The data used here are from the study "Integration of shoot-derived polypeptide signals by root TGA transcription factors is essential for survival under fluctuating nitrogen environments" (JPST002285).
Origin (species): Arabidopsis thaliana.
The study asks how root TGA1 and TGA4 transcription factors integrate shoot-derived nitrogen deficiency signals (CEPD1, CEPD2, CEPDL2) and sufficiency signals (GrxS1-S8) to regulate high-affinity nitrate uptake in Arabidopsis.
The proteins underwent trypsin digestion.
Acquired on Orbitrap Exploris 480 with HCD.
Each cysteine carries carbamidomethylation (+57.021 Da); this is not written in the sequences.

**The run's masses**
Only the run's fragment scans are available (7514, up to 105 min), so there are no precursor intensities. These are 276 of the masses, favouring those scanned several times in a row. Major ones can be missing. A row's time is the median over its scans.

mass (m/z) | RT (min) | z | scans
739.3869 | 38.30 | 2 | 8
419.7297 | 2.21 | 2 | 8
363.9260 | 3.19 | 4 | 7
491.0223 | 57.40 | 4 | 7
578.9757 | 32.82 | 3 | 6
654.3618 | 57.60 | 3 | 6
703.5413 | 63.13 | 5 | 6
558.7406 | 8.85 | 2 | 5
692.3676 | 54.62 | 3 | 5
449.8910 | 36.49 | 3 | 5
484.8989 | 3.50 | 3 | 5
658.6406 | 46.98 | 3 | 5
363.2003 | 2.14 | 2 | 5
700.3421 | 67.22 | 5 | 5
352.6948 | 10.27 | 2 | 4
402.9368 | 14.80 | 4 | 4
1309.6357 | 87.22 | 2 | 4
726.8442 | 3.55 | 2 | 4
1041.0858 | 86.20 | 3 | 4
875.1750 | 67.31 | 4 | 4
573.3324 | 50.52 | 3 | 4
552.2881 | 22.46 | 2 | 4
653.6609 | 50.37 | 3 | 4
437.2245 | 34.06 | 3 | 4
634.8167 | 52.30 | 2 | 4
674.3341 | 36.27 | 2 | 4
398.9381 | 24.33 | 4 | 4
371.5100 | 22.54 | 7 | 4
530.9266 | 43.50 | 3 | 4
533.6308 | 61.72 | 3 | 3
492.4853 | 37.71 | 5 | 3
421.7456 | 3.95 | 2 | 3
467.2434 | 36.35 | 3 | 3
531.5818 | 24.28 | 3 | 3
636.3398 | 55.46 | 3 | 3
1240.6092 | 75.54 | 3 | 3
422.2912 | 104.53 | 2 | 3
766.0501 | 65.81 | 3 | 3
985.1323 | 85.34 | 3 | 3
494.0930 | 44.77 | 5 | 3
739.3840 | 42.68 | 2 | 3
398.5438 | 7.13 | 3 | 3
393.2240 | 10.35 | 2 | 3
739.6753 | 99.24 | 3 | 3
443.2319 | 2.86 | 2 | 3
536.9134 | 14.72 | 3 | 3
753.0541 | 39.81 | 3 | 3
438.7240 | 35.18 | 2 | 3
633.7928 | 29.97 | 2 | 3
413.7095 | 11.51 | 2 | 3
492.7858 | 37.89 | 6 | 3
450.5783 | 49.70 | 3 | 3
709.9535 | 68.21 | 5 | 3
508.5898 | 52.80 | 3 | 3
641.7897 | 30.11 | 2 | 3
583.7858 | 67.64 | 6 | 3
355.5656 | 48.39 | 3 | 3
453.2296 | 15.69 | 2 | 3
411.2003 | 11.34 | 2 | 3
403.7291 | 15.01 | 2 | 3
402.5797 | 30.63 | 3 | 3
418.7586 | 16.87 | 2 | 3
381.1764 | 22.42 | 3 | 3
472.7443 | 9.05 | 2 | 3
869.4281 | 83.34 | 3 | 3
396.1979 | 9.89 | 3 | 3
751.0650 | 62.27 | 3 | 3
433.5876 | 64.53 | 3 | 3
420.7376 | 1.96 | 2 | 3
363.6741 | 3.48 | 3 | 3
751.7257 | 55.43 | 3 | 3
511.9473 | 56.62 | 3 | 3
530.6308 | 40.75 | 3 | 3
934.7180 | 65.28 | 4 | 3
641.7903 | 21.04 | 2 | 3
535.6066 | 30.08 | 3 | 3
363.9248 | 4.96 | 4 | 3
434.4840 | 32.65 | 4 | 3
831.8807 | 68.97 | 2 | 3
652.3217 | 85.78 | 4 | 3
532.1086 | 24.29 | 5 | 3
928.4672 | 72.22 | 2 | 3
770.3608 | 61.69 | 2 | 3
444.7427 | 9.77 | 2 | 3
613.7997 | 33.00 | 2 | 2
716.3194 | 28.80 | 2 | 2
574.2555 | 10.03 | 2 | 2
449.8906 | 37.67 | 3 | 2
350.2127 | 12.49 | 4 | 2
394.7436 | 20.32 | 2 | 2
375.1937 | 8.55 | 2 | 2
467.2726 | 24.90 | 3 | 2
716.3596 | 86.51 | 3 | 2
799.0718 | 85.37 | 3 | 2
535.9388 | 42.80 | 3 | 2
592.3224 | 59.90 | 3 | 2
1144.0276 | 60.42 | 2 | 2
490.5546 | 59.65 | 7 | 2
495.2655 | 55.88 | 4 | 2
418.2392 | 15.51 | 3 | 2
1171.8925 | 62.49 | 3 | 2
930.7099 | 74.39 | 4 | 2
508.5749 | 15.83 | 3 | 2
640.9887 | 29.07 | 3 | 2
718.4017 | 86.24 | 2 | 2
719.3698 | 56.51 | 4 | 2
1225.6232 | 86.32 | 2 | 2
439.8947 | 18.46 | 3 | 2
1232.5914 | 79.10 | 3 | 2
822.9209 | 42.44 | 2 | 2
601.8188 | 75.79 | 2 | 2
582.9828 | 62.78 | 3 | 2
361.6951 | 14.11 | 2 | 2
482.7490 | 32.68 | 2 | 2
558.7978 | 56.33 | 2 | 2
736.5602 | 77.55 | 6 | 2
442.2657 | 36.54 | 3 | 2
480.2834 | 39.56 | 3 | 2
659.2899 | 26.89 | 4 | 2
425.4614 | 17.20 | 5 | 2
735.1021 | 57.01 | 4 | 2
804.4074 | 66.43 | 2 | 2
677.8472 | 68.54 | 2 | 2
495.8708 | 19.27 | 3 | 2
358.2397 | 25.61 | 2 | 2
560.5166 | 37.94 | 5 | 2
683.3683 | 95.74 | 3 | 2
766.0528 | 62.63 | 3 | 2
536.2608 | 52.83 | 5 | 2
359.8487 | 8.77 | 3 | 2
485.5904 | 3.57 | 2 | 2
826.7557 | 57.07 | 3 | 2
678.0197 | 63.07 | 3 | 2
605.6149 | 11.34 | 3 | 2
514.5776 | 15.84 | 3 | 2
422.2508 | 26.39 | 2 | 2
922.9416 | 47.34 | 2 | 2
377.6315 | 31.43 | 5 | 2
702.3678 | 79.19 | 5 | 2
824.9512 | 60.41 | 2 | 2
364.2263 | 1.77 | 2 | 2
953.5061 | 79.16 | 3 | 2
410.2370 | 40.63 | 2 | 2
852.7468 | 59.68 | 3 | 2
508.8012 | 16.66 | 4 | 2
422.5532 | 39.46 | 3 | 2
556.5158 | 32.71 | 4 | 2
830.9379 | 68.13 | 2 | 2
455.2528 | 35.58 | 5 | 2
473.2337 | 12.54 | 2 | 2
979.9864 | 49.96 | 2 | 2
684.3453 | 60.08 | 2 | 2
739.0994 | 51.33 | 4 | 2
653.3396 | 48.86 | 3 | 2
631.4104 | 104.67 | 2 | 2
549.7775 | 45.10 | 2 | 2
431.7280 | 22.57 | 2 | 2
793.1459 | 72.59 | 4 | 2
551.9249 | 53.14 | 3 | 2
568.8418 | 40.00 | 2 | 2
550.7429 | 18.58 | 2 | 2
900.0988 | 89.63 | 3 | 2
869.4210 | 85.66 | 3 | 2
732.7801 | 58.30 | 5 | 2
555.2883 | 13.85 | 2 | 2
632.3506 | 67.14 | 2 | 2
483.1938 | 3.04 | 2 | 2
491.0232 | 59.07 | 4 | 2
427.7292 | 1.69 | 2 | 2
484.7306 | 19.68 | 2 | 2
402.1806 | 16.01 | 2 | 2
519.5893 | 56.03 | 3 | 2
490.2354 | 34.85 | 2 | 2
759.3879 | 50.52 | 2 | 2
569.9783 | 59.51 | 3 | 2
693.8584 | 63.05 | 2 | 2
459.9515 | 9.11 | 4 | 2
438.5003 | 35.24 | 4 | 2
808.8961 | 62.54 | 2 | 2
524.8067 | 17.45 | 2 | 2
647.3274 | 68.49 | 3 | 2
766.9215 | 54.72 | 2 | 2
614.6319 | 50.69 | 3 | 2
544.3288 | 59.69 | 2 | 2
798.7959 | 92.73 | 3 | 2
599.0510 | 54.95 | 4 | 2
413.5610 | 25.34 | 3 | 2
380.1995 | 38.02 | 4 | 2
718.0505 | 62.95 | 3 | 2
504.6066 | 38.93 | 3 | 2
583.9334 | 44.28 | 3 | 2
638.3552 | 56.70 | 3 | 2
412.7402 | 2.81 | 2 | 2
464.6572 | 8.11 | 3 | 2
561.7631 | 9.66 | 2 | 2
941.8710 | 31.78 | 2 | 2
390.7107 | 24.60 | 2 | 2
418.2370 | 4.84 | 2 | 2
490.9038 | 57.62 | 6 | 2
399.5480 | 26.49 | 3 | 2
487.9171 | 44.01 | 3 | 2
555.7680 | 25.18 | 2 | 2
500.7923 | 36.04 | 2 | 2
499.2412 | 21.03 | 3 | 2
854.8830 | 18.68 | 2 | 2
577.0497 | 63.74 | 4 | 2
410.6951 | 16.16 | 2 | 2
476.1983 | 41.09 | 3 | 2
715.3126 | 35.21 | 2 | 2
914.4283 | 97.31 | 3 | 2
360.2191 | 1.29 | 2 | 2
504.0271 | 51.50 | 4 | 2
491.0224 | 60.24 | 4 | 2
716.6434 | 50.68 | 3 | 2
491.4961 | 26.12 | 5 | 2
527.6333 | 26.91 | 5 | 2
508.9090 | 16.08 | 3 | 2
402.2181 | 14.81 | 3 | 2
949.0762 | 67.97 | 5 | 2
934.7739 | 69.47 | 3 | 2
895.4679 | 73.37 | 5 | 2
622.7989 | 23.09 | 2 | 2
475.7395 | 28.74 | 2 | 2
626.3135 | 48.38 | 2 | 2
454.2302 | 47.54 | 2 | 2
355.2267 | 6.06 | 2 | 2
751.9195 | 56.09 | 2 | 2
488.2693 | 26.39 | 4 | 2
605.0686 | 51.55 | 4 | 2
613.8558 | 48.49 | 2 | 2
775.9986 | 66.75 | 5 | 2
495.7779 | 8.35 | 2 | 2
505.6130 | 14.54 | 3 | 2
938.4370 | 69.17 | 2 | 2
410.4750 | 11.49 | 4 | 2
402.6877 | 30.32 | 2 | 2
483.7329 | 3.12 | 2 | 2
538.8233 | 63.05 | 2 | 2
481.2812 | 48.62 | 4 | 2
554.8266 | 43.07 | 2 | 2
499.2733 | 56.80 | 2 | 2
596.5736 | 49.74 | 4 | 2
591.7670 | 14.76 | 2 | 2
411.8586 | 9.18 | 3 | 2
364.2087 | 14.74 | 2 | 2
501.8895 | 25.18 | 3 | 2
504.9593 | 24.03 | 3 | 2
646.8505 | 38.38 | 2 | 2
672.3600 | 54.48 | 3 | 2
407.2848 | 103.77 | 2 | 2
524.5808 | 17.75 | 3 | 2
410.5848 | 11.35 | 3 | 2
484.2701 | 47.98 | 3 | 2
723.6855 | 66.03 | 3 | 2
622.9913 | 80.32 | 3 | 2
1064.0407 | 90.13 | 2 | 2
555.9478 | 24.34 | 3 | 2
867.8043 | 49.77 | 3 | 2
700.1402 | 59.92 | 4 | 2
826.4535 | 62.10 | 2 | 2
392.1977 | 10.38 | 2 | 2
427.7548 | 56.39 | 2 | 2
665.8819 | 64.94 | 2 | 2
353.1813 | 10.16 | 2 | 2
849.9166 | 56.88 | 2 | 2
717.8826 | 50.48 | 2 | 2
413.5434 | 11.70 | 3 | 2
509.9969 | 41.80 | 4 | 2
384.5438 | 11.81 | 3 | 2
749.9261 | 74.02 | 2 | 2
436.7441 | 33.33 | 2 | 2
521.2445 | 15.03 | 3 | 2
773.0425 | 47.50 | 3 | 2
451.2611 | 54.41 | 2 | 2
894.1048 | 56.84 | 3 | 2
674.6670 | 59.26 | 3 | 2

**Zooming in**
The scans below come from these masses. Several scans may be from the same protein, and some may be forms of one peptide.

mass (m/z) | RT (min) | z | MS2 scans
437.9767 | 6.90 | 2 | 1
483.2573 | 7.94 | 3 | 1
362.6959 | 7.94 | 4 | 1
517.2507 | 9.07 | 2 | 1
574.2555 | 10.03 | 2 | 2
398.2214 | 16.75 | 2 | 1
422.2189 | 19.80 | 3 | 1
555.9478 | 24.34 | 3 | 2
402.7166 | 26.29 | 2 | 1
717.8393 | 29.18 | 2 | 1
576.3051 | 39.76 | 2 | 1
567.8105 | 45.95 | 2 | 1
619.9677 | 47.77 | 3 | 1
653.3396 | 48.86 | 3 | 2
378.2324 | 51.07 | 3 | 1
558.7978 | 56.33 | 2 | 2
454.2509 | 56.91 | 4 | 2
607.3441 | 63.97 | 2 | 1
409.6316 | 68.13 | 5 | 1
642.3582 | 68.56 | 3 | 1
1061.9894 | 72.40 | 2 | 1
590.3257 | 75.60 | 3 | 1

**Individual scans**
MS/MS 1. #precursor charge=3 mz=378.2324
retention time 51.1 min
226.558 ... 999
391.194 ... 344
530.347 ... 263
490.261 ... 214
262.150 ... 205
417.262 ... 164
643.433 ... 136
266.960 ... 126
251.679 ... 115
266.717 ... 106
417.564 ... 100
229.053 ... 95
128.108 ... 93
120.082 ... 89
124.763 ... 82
Match: FRLILVESR - 0.99
Annotated peaks: {"F immonium": 120.082, "y2": 262.150, "y3": 391.194, "b3": 417.262, "y4": 490.261, "b4": 530.347, "b5": 643.433}

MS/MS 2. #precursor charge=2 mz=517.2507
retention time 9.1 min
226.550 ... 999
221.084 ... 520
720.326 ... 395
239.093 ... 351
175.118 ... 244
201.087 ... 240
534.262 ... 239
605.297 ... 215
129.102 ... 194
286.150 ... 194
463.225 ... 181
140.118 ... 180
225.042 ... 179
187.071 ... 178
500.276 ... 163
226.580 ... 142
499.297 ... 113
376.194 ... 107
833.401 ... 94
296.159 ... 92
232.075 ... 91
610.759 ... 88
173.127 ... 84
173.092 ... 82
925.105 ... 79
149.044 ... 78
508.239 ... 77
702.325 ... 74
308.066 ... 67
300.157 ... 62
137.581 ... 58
Match: EAIDAASGSGR - 0.99
Annotated peaks: {"a2": 173.092, "y1": 175.118, "b2": 201.087, "b3-H2O": 296.159, "int. AID": 300.157, "y4": 376.194, "y5": 463.225, "precursor-H2O^2": 508.239, "y6": 534.262, "y7": 605.297, "y8": 720.326, "y9": 833.401}

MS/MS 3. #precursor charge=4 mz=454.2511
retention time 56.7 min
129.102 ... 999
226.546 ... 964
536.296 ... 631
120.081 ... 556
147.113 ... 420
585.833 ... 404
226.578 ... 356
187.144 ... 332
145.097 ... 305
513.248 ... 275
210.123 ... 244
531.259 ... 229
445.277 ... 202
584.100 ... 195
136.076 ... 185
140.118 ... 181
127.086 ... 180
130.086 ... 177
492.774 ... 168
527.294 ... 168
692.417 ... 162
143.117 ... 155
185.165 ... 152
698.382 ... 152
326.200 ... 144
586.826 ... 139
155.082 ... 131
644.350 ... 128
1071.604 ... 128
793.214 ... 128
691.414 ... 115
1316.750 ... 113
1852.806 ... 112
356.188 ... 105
Match: TAGPFGIVSGTKFEFKK - 0.90
Annotated peaks: {"F immonium": 120.081, "y1-H2O": 129.102, "y1-NH3": 130.086, "a2": 145.097, "y1": 147.113, "b2-H2O": 155.082, "y8^2": 492.774, "b6-H2O": 513.248, "y9-H2O^2": 527.294, "b6": 531.259, "y9^2": 536.296, "y10^2": 585.833, "b7": 644.350, "y5": 698.382, "y9": 1071.604}

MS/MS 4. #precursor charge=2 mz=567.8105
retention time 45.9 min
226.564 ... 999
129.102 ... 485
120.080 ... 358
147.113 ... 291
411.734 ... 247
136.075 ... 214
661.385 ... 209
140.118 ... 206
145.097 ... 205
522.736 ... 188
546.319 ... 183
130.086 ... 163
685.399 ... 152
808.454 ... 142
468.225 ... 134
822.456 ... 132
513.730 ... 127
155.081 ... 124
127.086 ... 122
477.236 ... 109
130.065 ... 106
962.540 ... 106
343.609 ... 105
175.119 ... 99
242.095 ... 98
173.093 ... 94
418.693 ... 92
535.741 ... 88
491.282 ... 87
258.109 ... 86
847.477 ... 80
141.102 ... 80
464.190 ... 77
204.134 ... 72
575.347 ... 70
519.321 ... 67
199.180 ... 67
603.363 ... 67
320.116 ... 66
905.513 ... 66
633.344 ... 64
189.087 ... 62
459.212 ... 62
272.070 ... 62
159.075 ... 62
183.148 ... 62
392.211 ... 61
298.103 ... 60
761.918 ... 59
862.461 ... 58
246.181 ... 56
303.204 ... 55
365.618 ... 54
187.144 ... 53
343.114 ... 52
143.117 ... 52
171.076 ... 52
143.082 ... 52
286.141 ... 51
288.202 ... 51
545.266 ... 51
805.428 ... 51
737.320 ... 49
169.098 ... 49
Match: TAGPFGIVSGTK - 0.99
Annotated peaks: {"F immonium": 120.080, "y1-H2O": 129.102, "y1-NH3": 130.086, "a2": 145.097, "y1": 147.113, "b2-H2O": 155.081, "b2": 173.093, "y4": 392.211, "y5": 491.282, "y7": 661.385, "y8": 808.454, "y9": 905.513, "y10": 962.540}

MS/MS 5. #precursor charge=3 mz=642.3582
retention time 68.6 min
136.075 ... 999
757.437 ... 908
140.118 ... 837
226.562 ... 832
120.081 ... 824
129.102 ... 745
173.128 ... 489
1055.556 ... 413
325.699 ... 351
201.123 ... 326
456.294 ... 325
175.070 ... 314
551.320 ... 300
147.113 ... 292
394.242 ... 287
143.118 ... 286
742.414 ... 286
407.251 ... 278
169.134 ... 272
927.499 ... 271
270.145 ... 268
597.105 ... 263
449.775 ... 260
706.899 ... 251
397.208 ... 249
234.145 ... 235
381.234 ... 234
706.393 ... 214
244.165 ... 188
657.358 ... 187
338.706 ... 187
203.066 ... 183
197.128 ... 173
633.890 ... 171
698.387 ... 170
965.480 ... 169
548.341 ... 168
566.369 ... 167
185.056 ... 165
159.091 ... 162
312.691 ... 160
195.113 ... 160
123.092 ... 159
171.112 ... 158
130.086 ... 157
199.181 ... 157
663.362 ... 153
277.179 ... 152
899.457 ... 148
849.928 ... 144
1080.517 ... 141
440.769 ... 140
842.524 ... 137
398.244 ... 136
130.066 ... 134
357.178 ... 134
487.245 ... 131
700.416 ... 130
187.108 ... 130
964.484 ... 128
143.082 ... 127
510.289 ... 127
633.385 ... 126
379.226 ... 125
Match: RVSIPFGIGAGTAFEFKK - 0.99
Annotated peaks: {"b2-NH3^2": 120.081, "y1-H2O": 129.102, "y1-NH3": 130.086, "y1": 147.113, "b5^2": 277.179, "b7^2": 379.226, "b4": 456.294, "y4": 551.320, "y5": 698.387, "b6": 700.416, "b7": 757.437, "y8": 927.499, "y10": 1055.556}

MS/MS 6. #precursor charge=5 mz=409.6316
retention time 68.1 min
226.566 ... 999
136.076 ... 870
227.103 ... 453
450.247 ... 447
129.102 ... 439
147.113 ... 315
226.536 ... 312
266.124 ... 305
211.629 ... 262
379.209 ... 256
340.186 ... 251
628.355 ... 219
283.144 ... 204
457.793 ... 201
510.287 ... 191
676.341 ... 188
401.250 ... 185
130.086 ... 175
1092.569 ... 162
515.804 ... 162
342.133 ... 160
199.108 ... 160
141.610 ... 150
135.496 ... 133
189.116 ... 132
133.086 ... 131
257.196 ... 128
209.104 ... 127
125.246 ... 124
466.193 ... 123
Match: AHGLAPEIPEDLYHLIKK - 0.99
Annotated peaks: {"y1-H2O": 129.102, "y1-NH3": 130.086, "Y immonium": 136.076, "y1": 147.113, "int. PE-CO": 199.108, "b2": 209.104, "int. PE": 227.103, "y2-H2O": 257.196, "b3": 266.124, "int. PEI": 340.186, "b4": 379.209, "y6^2": 401.250, "b5": 450.247, "y7^2": 457.793, "y10^2": 628.355, "b7": 676.341}

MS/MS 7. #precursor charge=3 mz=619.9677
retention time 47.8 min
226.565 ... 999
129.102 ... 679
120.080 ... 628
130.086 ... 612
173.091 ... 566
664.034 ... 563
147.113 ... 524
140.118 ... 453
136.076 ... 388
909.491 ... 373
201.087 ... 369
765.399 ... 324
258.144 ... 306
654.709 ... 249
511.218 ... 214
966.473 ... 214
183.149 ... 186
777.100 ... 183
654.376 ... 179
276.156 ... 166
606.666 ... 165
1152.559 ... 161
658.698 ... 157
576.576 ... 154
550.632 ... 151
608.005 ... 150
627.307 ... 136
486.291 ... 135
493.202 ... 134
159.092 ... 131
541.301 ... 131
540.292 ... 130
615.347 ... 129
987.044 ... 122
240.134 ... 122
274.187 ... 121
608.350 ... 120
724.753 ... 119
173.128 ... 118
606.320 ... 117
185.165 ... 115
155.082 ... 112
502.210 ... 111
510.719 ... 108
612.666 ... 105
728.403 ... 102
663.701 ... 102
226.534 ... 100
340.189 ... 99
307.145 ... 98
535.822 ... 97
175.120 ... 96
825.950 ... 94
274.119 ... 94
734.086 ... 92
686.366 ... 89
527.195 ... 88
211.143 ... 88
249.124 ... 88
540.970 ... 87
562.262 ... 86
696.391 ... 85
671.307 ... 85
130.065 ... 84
Match: AEFGSITWSNPQHEVR - 0.99
Annotated peaks: {"F immonium": 120.080, "W immonium": 159.092, "a2": 173.091, "y1": 175.120, "b2": 201.087, "int. GSI-H2O": 240.134, "int. GSI": 258.144, "y2": 274.187, "y4": 540.292, "y10^2": 627.307, "y6": 765.399, "y8": 966.473, "y9": 1152.559}

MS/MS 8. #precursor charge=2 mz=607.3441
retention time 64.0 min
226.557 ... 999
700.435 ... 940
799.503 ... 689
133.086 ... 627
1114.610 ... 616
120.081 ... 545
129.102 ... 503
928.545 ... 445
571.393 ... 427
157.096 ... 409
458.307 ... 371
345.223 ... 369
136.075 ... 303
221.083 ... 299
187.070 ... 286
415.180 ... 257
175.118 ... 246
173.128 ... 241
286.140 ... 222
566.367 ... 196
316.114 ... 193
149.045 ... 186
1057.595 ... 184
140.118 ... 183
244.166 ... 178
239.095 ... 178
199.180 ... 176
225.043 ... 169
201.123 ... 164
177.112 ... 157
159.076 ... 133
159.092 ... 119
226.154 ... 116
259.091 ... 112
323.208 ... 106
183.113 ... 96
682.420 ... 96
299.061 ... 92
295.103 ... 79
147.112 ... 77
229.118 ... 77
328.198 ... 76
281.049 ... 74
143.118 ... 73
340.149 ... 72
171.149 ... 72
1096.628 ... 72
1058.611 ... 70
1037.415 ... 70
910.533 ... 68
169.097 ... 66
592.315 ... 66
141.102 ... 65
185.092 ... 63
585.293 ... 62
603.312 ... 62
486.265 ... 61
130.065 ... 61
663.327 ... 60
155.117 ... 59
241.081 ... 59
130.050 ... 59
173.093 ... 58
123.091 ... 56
Match: VGEEVEILGLR - 0.99
Annotated peaks: {"a2": 129.102, "b2": 157.096, "int. GE-CO": 159.076, "y1": 175.118, "int. GE": 187.070, "int. EV-CO": 201.123, "int. EV": 229.118, "int. EE-H2O": 241.081, "int. EE": 259.091, "b3": 286.140, "int. GEE": 316.114, "y3-NH3": 328.198, "y3": 345.223, "b4": 415.180, "y4": 458.307, "y5": 571.393, "y6-H2O": 682.420, "y6": 700.435, "y7": 799.503, "y8-H2O": 910.533, "y8": 928.545, "y9": 1057.595, "y10": 1114.610}

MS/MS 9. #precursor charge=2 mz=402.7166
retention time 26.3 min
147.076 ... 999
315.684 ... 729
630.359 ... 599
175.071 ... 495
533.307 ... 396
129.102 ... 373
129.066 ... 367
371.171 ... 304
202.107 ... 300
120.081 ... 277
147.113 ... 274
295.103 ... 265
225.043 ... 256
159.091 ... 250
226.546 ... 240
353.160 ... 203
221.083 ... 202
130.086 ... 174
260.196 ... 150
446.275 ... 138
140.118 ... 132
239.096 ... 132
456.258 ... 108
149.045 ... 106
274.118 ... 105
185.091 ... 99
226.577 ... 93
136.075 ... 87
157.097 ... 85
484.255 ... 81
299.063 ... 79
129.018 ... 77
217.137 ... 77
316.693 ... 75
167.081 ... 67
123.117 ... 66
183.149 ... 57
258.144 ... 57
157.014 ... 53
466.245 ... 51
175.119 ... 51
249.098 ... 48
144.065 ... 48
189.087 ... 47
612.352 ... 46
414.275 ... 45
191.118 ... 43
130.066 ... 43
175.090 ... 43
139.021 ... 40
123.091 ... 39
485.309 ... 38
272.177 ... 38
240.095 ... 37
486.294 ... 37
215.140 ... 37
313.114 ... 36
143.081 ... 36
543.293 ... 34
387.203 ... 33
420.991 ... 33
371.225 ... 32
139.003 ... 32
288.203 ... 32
Match: SSPSWLK - 0.99
Annotated peaks: {"y1-H2O": 129.102, "y1-NH3": 130.086, "a2": 147.076, "y1": 147.113, "int. SP-CO": 157.097, "W immonium": 159.091, "int. SP-H2O": 167.081, "b2": 175.071, "int. SP": 185.091, "y2": 260.196, "int. SW": 274.118, "y5^2": 315.684, "int. PSW-H2O": 353.160, "int. PSW": 371.171, "int. SWL": 387.203, "y3": 446.275, "int. PSWL": 484.255, "y4": 533.307, "y5-H2O": 612.352, "y5": 630.359}

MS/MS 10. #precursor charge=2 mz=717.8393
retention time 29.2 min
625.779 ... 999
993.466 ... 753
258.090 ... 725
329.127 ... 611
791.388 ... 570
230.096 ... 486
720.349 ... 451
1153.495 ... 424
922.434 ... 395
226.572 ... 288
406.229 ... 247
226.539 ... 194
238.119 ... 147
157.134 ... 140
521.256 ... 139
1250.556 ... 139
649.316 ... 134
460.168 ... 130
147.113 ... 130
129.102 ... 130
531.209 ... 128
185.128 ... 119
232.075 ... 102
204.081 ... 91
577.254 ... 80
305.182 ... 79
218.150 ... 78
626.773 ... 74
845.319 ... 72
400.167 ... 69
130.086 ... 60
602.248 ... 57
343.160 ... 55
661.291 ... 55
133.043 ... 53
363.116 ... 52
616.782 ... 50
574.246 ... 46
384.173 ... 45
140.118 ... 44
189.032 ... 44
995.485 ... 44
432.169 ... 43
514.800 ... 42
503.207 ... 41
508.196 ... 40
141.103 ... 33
Match: LAPCAMAAQDTSAK - 0.99
Annotated peaks: {"y1-H2O": 129.102, "y1-NH3": 130.086, "C(cam) immonium": 133.043, "y1": 147.113, "a2": 157.134, "b2": 185.128, "int. CA-CO": 204.081, "y2": 218.150, "int. PC-CO": 230.096, "int. CA": 232.075, "int. PC": 258.090, "y3": 305.182, "int. APC": 329.127, "int. CAM": 363.116, "int. APCA": 400.167, "y4": 406.229, "int. QDTS": 432.169, "int. PCAM": 460.168, "y5": 521.256, "int. PCAMA": 531.209, "y11^2": 577.254, "y12^2": 625.779, "y6": 649.316, "y13^2": 661.291, "y7": 720.349, "y8": 791.388, "y9": 922.434, "y10": 993.466, "y11": 1153.495, "y12": 1250.556}

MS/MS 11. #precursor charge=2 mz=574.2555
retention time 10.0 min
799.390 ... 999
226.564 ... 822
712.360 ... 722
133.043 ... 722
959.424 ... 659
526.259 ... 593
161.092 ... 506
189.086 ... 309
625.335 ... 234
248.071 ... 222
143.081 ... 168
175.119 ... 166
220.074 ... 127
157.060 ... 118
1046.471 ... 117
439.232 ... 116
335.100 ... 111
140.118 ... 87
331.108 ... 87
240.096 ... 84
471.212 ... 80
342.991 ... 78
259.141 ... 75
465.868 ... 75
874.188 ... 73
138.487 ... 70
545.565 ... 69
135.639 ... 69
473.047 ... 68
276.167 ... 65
Match: TSCSSVSYTR - 0.99
Annotated peaks: {"C(cam) immonium": 133.043, "a2": 161.092, "y1": 175.119, "b2": 189.086, "int. SC-CO": 220.074, "int. SC": 248.071, "y2-NH3": 259.141, "y2": 276.167, "b3-H2O": 331.108, "int. SCS": 335.100, "y3": 439.232, "y8-H2O^2": 471.212, "y4": 526.259, "y5": 625.335, "y6": 712.360, "y7": 799.390, "y8": 959.424, "y9": 1046.471}

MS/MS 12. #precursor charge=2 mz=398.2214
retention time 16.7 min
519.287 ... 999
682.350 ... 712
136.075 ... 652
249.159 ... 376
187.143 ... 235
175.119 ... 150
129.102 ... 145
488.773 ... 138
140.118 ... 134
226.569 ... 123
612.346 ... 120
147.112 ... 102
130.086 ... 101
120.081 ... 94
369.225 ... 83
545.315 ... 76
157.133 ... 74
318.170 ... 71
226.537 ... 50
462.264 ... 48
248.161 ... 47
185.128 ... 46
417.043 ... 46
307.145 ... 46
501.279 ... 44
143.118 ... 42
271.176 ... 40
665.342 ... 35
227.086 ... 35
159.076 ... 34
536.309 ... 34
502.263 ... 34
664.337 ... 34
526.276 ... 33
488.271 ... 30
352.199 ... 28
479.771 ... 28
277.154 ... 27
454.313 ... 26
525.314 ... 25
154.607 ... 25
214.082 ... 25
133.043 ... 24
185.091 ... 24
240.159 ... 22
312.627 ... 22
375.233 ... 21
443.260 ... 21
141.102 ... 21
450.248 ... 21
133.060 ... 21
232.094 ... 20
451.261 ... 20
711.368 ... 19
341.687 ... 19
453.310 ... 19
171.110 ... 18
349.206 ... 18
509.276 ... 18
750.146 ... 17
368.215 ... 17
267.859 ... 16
Match: IYGSSIR - 0.95
Annotated peaks: {"Y immonium": 136.075, "y1": 175.119, "int. GSS-H2O": 214.082, "int. GSS": 232.094, "a2": 249.159, "y2-NH3": 271.176, "b2": 277.154, "y3": 375.233, "y4": 462.264, "y5-H2O": 501.279, "y5-NH3": 502.263, "y5": 519.287, "y6-H2O": 664.337, "y6": 682.350}

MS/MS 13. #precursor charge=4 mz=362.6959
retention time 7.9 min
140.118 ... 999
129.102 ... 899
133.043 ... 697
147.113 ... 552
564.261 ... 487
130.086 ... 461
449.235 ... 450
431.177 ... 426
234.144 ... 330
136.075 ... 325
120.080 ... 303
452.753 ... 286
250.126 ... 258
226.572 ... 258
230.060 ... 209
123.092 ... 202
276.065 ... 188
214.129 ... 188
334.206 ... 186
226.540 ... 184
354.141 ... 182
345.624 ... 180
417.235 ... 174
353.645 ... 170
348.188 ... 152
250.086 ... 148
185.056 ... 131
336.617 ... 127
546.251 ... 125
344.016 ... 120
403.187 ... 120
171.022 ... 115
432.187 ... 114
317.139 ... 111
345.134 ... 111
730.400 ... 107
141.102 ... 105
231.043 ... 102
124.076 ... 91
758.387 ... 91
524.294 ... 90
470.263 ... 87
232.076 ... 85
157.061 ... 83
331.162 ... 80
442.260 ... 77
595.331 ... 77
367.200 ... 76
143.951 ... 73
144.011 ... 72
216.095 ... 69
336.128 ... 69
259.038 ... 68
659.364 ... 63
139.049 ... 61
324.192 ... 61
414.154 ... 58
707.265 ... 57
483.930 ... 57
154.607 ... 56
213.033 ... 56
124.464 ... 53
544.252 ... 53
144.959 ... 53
Match: RCNIANRPVGYK - 0.99
Annotated peaks: {"y1-H2O": 129.102, "y1-NH3": 130.086, "C(cam) immonium": 133.043, "Y immonium": 136.075, "y1": 147.113, "b3^2": 216.095, "b2": 317.139, "y3": 367.200, "a3": 403.187, "b3-NH3": 414.154, "y7^2": 417.235, "b3": 431.177, "y4-NH3": 449.235, "y8^2": 452.753}

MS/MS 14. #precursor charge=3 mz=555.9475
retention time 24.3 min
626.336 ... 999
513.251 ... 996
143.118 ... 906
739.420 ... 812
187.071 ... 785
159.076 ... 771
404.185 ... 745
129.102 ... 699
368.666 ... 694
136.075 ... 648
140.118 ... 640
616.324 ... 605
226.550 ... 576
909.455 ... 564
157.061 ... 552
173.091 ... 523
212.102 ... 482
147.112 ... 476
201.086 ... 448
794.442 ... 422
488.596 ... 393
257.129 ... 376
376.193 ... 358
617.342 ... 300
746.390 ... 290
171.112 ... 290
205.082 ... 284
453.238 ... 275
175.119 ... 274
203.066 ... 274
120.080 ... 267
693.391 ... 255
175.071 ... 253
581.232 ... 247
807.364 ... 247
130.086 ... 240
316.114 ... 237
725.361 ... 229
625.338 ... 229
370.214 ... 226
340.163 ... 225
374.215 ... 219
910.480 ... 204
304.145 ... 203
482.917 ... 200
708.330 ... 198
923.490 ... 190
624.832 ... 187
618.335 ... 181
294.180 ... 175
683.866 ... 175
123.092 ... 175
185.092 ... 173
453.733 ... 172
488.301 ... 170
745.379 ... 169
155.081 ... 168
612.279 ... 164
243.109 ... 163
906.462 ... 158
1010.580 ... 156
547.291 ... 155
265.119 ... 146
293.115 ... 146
Match: SDPNQNTGIIIHNSR - 0.99
Annotated peaks: {"a2": 175.071, "y1": 175.119, "b2": 203.066, "y4^2": 257.129, "int. PNQ": 340.163, "y6^2": 370.214, "y3": 376.193, "y13^3": 488.596, "y4": 513.251, "y5": 626.336, "y12^2": 683.866, "y6": 739.420, "y9": 1010.580}

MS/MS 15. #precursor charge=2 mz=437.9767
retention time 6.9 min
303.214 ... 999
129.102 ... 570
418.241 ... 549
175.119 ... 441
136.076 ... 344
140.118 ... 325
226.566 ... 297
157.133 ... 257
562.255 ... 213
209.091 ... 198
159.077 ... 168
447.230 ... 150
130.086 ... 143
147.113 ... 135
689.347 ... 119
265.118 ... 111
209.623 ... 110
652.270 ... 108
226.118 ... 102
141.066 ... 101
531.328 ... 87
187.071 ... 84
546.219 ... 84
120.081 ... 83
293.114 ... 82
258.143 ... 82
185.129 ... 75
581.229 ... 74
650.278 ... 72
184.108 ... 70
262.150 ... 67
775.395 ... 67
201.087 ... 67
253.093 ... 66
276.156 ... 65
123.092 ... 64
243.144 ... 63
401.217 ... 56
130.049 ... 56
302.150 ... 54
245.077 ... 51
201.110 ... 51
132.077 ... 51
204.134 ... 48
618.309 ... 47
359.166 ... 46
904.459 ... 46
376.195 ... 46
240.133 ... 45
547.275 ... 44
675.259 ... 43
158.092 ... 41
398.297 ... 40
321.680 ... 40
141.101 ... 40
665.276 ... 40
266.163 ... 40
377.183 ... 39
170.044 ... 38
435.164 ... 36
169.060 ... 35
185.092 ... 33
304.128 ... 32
Match: no reliable match

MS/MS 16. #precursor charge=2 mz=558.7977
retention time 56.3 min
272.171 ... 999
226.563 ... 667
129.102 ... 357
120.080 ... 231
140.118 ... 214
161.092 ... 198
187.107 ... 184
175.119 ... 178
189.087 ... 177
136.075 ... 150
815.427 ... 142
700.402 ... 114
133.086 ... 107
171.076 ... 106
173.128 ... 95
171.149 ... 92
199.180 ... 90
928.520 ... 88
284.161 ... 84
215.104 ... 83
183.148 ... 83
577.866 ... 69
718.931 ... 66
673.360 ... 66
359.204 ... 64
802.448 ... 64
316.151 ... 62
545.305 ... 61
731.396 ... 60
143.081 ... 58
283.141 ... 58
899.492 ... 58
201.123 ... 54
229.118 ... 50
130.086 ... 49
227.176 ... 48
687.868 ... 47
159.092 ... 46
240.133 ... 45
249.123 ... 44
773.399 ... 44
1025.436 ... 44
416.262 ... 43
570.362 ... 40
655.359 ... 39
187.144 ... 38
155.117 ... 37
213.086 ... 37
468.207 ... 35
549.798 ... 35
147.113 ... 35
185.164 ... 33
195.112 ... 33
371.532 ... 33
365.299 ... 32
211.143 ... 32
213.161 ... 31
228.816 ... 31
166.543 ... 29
Match: TSLDSLIDPR - 0.98
Annotated peaks: {"a2": 161.092, "b2-H2O": 171.076, "y1": 175.119, "b2": 189.087, "y2": 272.171, "b3-H2O": 284.161, "int. SLD": 316.151, "precursor-H2O^2": 549.798, "y6": 700.402, "y7": 815.427, "y8": 928.520}

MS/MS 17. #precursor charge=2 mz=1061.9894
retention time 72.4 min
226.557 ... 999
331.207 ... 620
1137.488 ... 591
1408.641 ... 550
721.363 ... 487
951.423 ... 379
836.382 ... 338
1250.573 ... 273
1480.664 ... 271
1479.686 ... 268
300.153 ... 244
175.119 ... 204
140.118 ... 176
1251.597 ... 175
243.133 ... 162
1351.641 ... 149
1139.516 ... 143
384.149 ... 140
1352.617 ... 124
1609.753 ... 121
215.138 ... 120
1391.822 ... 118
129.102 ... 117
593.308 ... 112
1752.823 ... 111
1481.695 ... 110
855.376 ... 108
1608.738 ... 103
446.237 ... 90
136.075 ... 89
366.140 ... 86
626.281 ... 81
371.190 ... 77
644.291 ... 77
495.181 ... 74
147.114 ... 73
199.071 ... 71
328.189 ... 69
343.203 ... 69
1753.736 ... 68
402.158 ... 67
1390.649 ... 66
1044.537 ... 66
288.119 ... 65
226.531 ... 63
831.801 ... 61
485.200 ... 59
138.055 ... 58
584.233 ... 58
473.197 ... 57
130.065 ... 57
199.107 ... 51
Match: LEGAGSEAGTLWDDGAFDGVR - 0.99
Annotated peaks: {"y1": 175.119, "a2": 215.138, "b2": 243.133, "int. SEA": 288.119, "b3": 300.153, "y3": 331.207, "b4": 371.190, "y4": 446.237, "y5": 593.308, "b7-H2O": 626.281, "b7": 644.291, "y7": 721.363, "y8": 836.382, "b10-H2O": 855.376, "y9": 951.423, "y10": 1137.488, "y11": 1250.573, "y12": 1351.641, "y13-H2O": 1390.649, "y13": 1408.641, "y14": 1479.686, "y15": 1608.738, "y15 isotope": 1609.753}

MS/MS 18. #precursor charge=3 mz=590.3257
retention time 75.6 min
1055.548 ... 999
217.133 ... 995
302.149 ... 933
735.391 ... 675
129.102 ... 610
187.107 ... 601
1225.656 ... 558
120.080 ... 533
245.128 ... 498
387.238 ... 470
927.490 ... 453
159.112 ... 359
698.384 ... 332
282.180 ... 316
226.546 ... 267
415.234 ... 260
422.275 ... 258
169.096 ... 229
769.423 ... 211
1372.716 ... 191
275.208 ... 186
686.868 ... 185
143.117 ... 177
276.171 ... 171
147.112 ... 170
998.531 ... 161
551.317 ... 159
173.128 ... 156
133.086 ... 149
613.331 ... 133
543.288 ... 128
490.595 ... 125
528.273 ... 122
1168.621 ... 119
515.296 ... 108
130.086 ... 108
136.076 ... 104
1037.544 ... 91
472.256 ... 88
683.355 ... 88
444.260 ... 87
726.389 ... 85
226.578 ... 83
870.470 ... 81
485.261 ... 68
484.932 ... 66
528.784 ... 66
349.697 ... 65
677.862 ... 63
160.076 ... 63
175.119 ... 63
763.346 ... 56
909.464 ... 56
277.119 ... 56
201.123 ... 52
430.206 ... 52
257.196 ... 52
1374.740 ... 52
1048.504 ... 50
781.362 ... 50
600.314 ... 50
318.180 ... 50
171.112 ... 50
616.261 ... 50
Relative to scan 5, the neutral mass is about 156.10 Da lighter. The peaks in common include that scan's y1, y4, y5, y8 and y10.
Match: VSIPFGIGAGTAFEFKK - 0.99
Annotated peaks: {"F immonium": 120.080, "y1-H2O": 129.102, "y1-NH3": 130.086, "int. GI-CO": 143.117, "y1": 147.112, "a2": 159.112, "b2-H2O": 169.096, "int. GI": 171.112, "int. SI-CO": 173.128, "b2": 187.107, "int. SI": 201.123, "int. PF-CO": 217.133, "int. PF": 245.128, "y2-H2O": 257.196, "y2": 275.208, "int. FK": 276.171, "int. FE": 277.119, "b3-H2O": 282.180, "int. PFG": 302.149, "int. FGI": 318.180, "y5^2": 349.697, "int. IPFG": 415.234, "y3": 422.275, "int. PFGIG": 472.256, "y14^3": 490.595, "y10^2": 528.273, "int. PFGIGA": 543.288, "y4": 551.317, "y12^2": 613.331, "y13-H2O^2": 677.862, "y13^2": 686.868, "y5": 698.384, "y14-H2O^2": 726.389, "y14^2": 735.391, "y6": 769.423, "y7": 870.470, "y8": 927.490, "y9": 998.531, "y10-H2O": 1037.544, "y10": 1055.548, "y12": 1225.656, "y13": 1372.716}

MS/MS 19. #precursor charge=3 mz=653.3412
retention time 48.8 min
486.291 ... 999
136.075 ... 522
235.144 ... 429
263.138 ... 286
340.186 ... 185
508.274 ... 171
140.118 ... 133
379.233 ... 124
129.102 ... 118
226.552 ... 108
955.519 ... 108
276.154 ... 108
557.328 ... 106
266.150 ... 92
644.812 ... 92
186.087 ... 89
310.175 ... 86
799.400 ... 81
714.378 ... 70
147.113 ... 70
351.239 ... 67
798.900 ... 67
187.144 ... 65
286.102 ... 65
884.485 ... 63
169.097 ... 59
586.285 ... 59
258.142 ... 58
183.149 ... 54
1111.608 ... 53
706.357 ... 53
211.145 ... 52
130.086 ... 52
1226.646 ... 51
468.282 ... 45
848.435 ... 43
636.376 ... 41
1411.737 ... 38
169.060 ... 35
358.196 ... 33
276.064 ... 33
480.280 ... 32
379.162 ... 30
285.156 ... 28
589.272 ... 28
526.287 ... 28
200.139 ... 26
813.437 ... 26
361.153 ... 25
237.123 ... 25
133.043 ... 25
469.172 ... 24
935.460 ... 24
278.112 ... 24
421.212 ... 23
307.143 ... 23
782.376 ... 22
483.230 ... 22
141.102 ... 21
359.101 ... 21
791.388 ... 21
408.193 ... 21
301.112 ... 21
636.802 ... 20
Match: VYVGQGQDGVAAVKFEYK - 0.99
Annotated peaks: {"y1-H2O": 129.102, "y1-NH3": 130.086, "Y immonium": 136.075, "y1": 147.113, "a2": 235.144, "b2": 263.138, "int. VGQ": 285.156, "int. GQD": 301.112, "y2": 310.175, "y3-H2O": 421.212, "y4": 586.285, "y13^2": 706.357, "y5": 714.378, "y15^2": 798.900, "y15^2 isotope": 799.400, "y6": 813.437, "y16^2": 848.435, "y7": 884.485, "y8": 955.519, "y10": 1111.608, "y11": 1226.646}

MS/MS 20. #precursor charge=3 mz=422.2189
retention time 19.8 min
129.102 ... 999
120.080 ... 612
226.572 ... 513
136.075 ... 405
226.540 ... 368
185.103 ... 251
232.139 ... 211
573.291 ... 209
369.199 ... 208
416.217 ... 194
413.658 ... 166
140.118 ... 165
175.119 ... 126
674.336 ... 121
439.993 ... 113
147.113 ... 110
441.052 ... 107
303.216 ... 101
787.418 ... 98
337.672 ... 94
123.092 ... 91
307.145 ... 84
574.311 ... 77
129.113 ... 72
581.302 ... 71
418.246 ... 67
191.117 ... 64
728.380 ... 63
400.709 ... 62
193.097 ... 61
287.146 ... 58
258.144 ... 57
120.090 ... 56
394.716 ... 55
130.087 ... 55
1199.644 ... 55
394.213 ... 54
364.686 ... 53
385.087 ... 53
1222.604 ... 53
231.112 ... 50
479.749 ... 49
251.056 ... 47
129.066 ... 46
Match: EGYKITGFHGR - 0.99
Annotated peaks: {"F immonium": 120.080, "R immonium": 129.113, "Y immonium": 136.075, "y1": 175.119, "y3^2": 185.103, "y2": 232.139, "y5^2": 287.146, "y6^2": 337.672, "y3": 369.199, "y7^2": 394.213, "precursor-H2O^3": 416.217, "y5": 573.291, "y6": 674.336, "y7": 787.418}

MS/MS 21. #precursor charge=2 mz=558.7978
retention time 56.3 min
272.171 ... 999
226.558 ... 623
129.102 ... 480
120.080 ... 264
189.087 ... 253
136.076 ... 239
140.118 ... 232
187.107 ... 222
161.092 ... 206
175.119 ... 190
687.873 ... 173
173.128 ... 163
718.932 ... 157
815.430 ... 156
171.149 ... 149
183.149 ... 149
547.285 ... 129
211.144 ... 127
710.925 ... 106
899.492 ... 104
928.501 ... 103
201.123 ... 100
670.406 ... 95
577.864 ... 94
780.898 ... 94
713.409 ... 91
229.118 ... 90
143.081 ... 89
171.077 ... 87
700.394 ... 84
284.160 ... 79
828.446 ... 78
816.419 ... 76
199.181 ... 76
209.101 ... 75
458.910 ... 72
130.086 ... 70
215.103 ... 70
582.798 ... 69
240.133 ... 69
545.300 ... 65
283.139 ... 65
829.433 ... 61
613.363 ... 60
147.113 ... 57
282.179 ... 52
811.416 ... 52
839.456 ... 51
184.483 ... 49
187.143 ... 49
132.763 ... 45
The same precursor as scan 16 and at about the same time. Recurring here: that scan's b2, y1, y2, y6, y7 and y8.
Match: TSLDSLIDPR - 0.99
Annotated peaks: {"a2": 161.092, "b2-H2O": 171.077, "y1": 175.119, "b2": 189.087, "y2": 272.171, "b3-H2O": 284.160, "y5": 613.363, "y6": 700.394, "y7": 815.430, "y8": 928.501}

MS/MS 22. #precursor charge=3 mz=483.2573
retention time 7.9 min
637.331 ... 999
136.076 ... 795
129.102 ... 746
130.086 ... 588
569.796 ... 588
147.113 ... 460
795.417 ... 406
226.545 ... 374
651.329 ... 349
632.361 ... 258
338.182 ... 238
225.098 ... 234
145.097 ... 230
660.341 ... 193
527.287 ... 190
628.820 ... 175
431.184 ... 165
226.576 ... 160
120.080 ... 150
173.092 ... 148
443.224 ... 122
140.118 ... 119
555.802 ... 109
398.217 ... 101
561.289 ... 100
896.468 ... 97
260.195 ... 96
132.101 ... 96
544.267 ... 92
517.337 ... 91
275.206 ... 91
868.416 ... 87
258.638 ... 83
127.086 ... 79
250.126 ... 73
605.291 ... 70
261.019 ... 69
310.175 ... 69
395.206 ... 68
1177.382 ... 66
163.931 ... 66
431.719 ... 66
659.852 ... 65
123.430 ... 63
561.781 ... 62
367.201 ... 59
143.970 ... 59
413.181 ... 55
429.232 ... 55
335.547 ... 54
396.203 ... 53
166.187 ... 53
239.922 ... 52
Same neutral mass as scan 13, in a different charge state and at about the same time. Recurring here: scan 13's b3, y1 and y3.
Match: RCNIANRPVGYK - 0.99
Annotated peaks: {"y1-H2O": 129.102, "y1-NH3": 130.086, "Y immonium": 136.076, "y1": 147.113, "y2": 310.175, "y3": 367.201, "b3": 431.184, "b7^2": 443.224, "b4": 544.267, "b10-NH3^2": 561.289, "b10^2": 569.796, "b11^2": 651.329, "b7-NH3": 868.416}

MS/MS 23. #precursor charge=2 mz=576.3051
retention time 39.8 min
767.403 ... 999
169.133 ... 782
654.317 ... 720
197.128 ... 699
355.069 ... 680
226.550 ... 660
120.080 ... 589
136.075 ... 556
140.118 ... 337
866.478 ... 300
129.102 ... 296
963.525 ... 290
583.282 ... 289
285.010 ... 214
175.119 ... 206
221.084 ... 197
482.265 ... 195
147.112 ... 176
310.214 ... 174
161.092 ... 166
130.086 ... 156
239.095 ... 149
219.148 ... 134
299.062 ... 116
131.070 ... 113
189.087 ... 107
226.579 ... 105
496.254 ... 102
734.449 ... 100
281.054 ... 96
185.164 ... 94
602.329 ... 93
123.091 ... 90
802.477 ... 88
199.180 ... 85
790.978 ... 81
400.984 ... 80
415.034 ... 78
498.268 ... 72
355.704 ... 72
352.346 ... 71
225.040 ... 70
Match: TSPVIASFSSR - 0.99
Annotated peaks: {"F immonium": 120.080, "a2": 161.092, "y1": 175.119, "b2": 189.087, "int. PVI": 310.214, "y9^2": 482.265, "y4": 496.254, "y5": 583.282, "y6": 654.317, "y7": 767.403, "y8": 866.478, "y9": 963.525}

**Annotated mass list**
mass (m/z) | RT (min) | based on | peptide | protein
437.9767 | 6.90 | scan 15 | unknown | -
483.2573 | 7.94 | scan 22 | RCNIANRPVGYK | AT5G05960 protein (Q9FI90)
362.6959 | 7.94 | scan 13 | RCNIANRPVGYK | AT5G05960 protein (Q9FI90)
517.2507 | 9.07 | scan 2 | EAIDAASGSGR | PME17
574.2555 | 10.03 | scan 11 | TSCSSVSYTR | ATS3A
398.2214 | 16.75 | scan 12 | IYGSSIR | ATS3A
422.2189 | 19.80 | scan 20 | EGYKITGFHGR | JAL34
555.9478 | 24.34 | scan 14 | SDPNQNTGIIIHNSR | PME17
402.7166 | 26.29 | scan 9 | SSPSWLK | RPS13A (or a close relative)
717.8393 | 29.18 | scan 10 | LAPCAMAAQDTSAK | AT5G05960 protein (Q9FI90)
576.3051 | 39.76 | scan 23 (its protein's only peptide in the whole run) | TSPVIASFSSR | SBT4.12 (or a close relative) (rests on one peptide)
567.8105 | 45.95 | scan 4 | TAGPFGIVSGTK | JAL34
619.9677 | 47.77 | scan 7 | AEFGSITWSNPQHEVR | SBT1.8
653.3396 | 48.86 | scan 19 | VYVGQGQDGVAAVKFEYK | JAL34
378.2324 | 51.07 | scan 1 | FRLILVESR | RPS13A (or a close relative)
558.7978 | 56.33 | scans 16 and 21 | TSLDSLIDPR | PME17
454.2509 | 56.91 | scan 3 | TAGPFGIVSGTKFEFKK | JAL34
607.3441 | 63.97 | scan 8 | VGEEVEILGLR | TUFA
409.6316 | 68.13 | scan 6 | AHGLAPEIPEDLYHLIKK | RPS13A (or a close relative)
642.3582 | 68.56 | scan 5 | RVSIPFGIGAGTAFEFKK | JAL34
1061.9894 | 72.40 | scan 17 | LEGAGSEAGTLWDDGAFDGVR | JAL34
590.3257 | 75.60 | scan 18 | VSIPFGIGAGTAFEFKK | JAL34

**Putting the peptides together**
- Scans 1, 6 and 9: 3 peptides of Small ribosomal subunit protein uS15z (RPS13A, P59223). These scans cover residues 21-27, 77-94 and 113-121 of its 151 residues. Each could also come from a close relative.
- Scans 2, 14, 16 and 21: 3 peptides of Probable pectinesterase/pectinesterase inhibitor 17 (PME17, O22149). These scans cover residues 222-232, 384-398 and 431-440 of its 511 residues.
- Scans 3, 4, 5, 17, 18, 19 and 20: 7 peptides of Jacalin-related lectin 34 (JAL34, O04310). These scans cover residues 431-448, 507-534, 563-583 and 660-677 of its 705 residues.
- Scans 10, 13 and 22: 2 peptides of AT5G05960 protein (At5g05960, Q9FI90). These scans cover residues 41-54 and 98-109 of its 174 residues.
- Scans 11 and 12: 2 peptides of Embryo-specific protein ATS3A (ATS3A, Q681K2). These scans cover residues 56-65 and 131-137 of its 179 residues.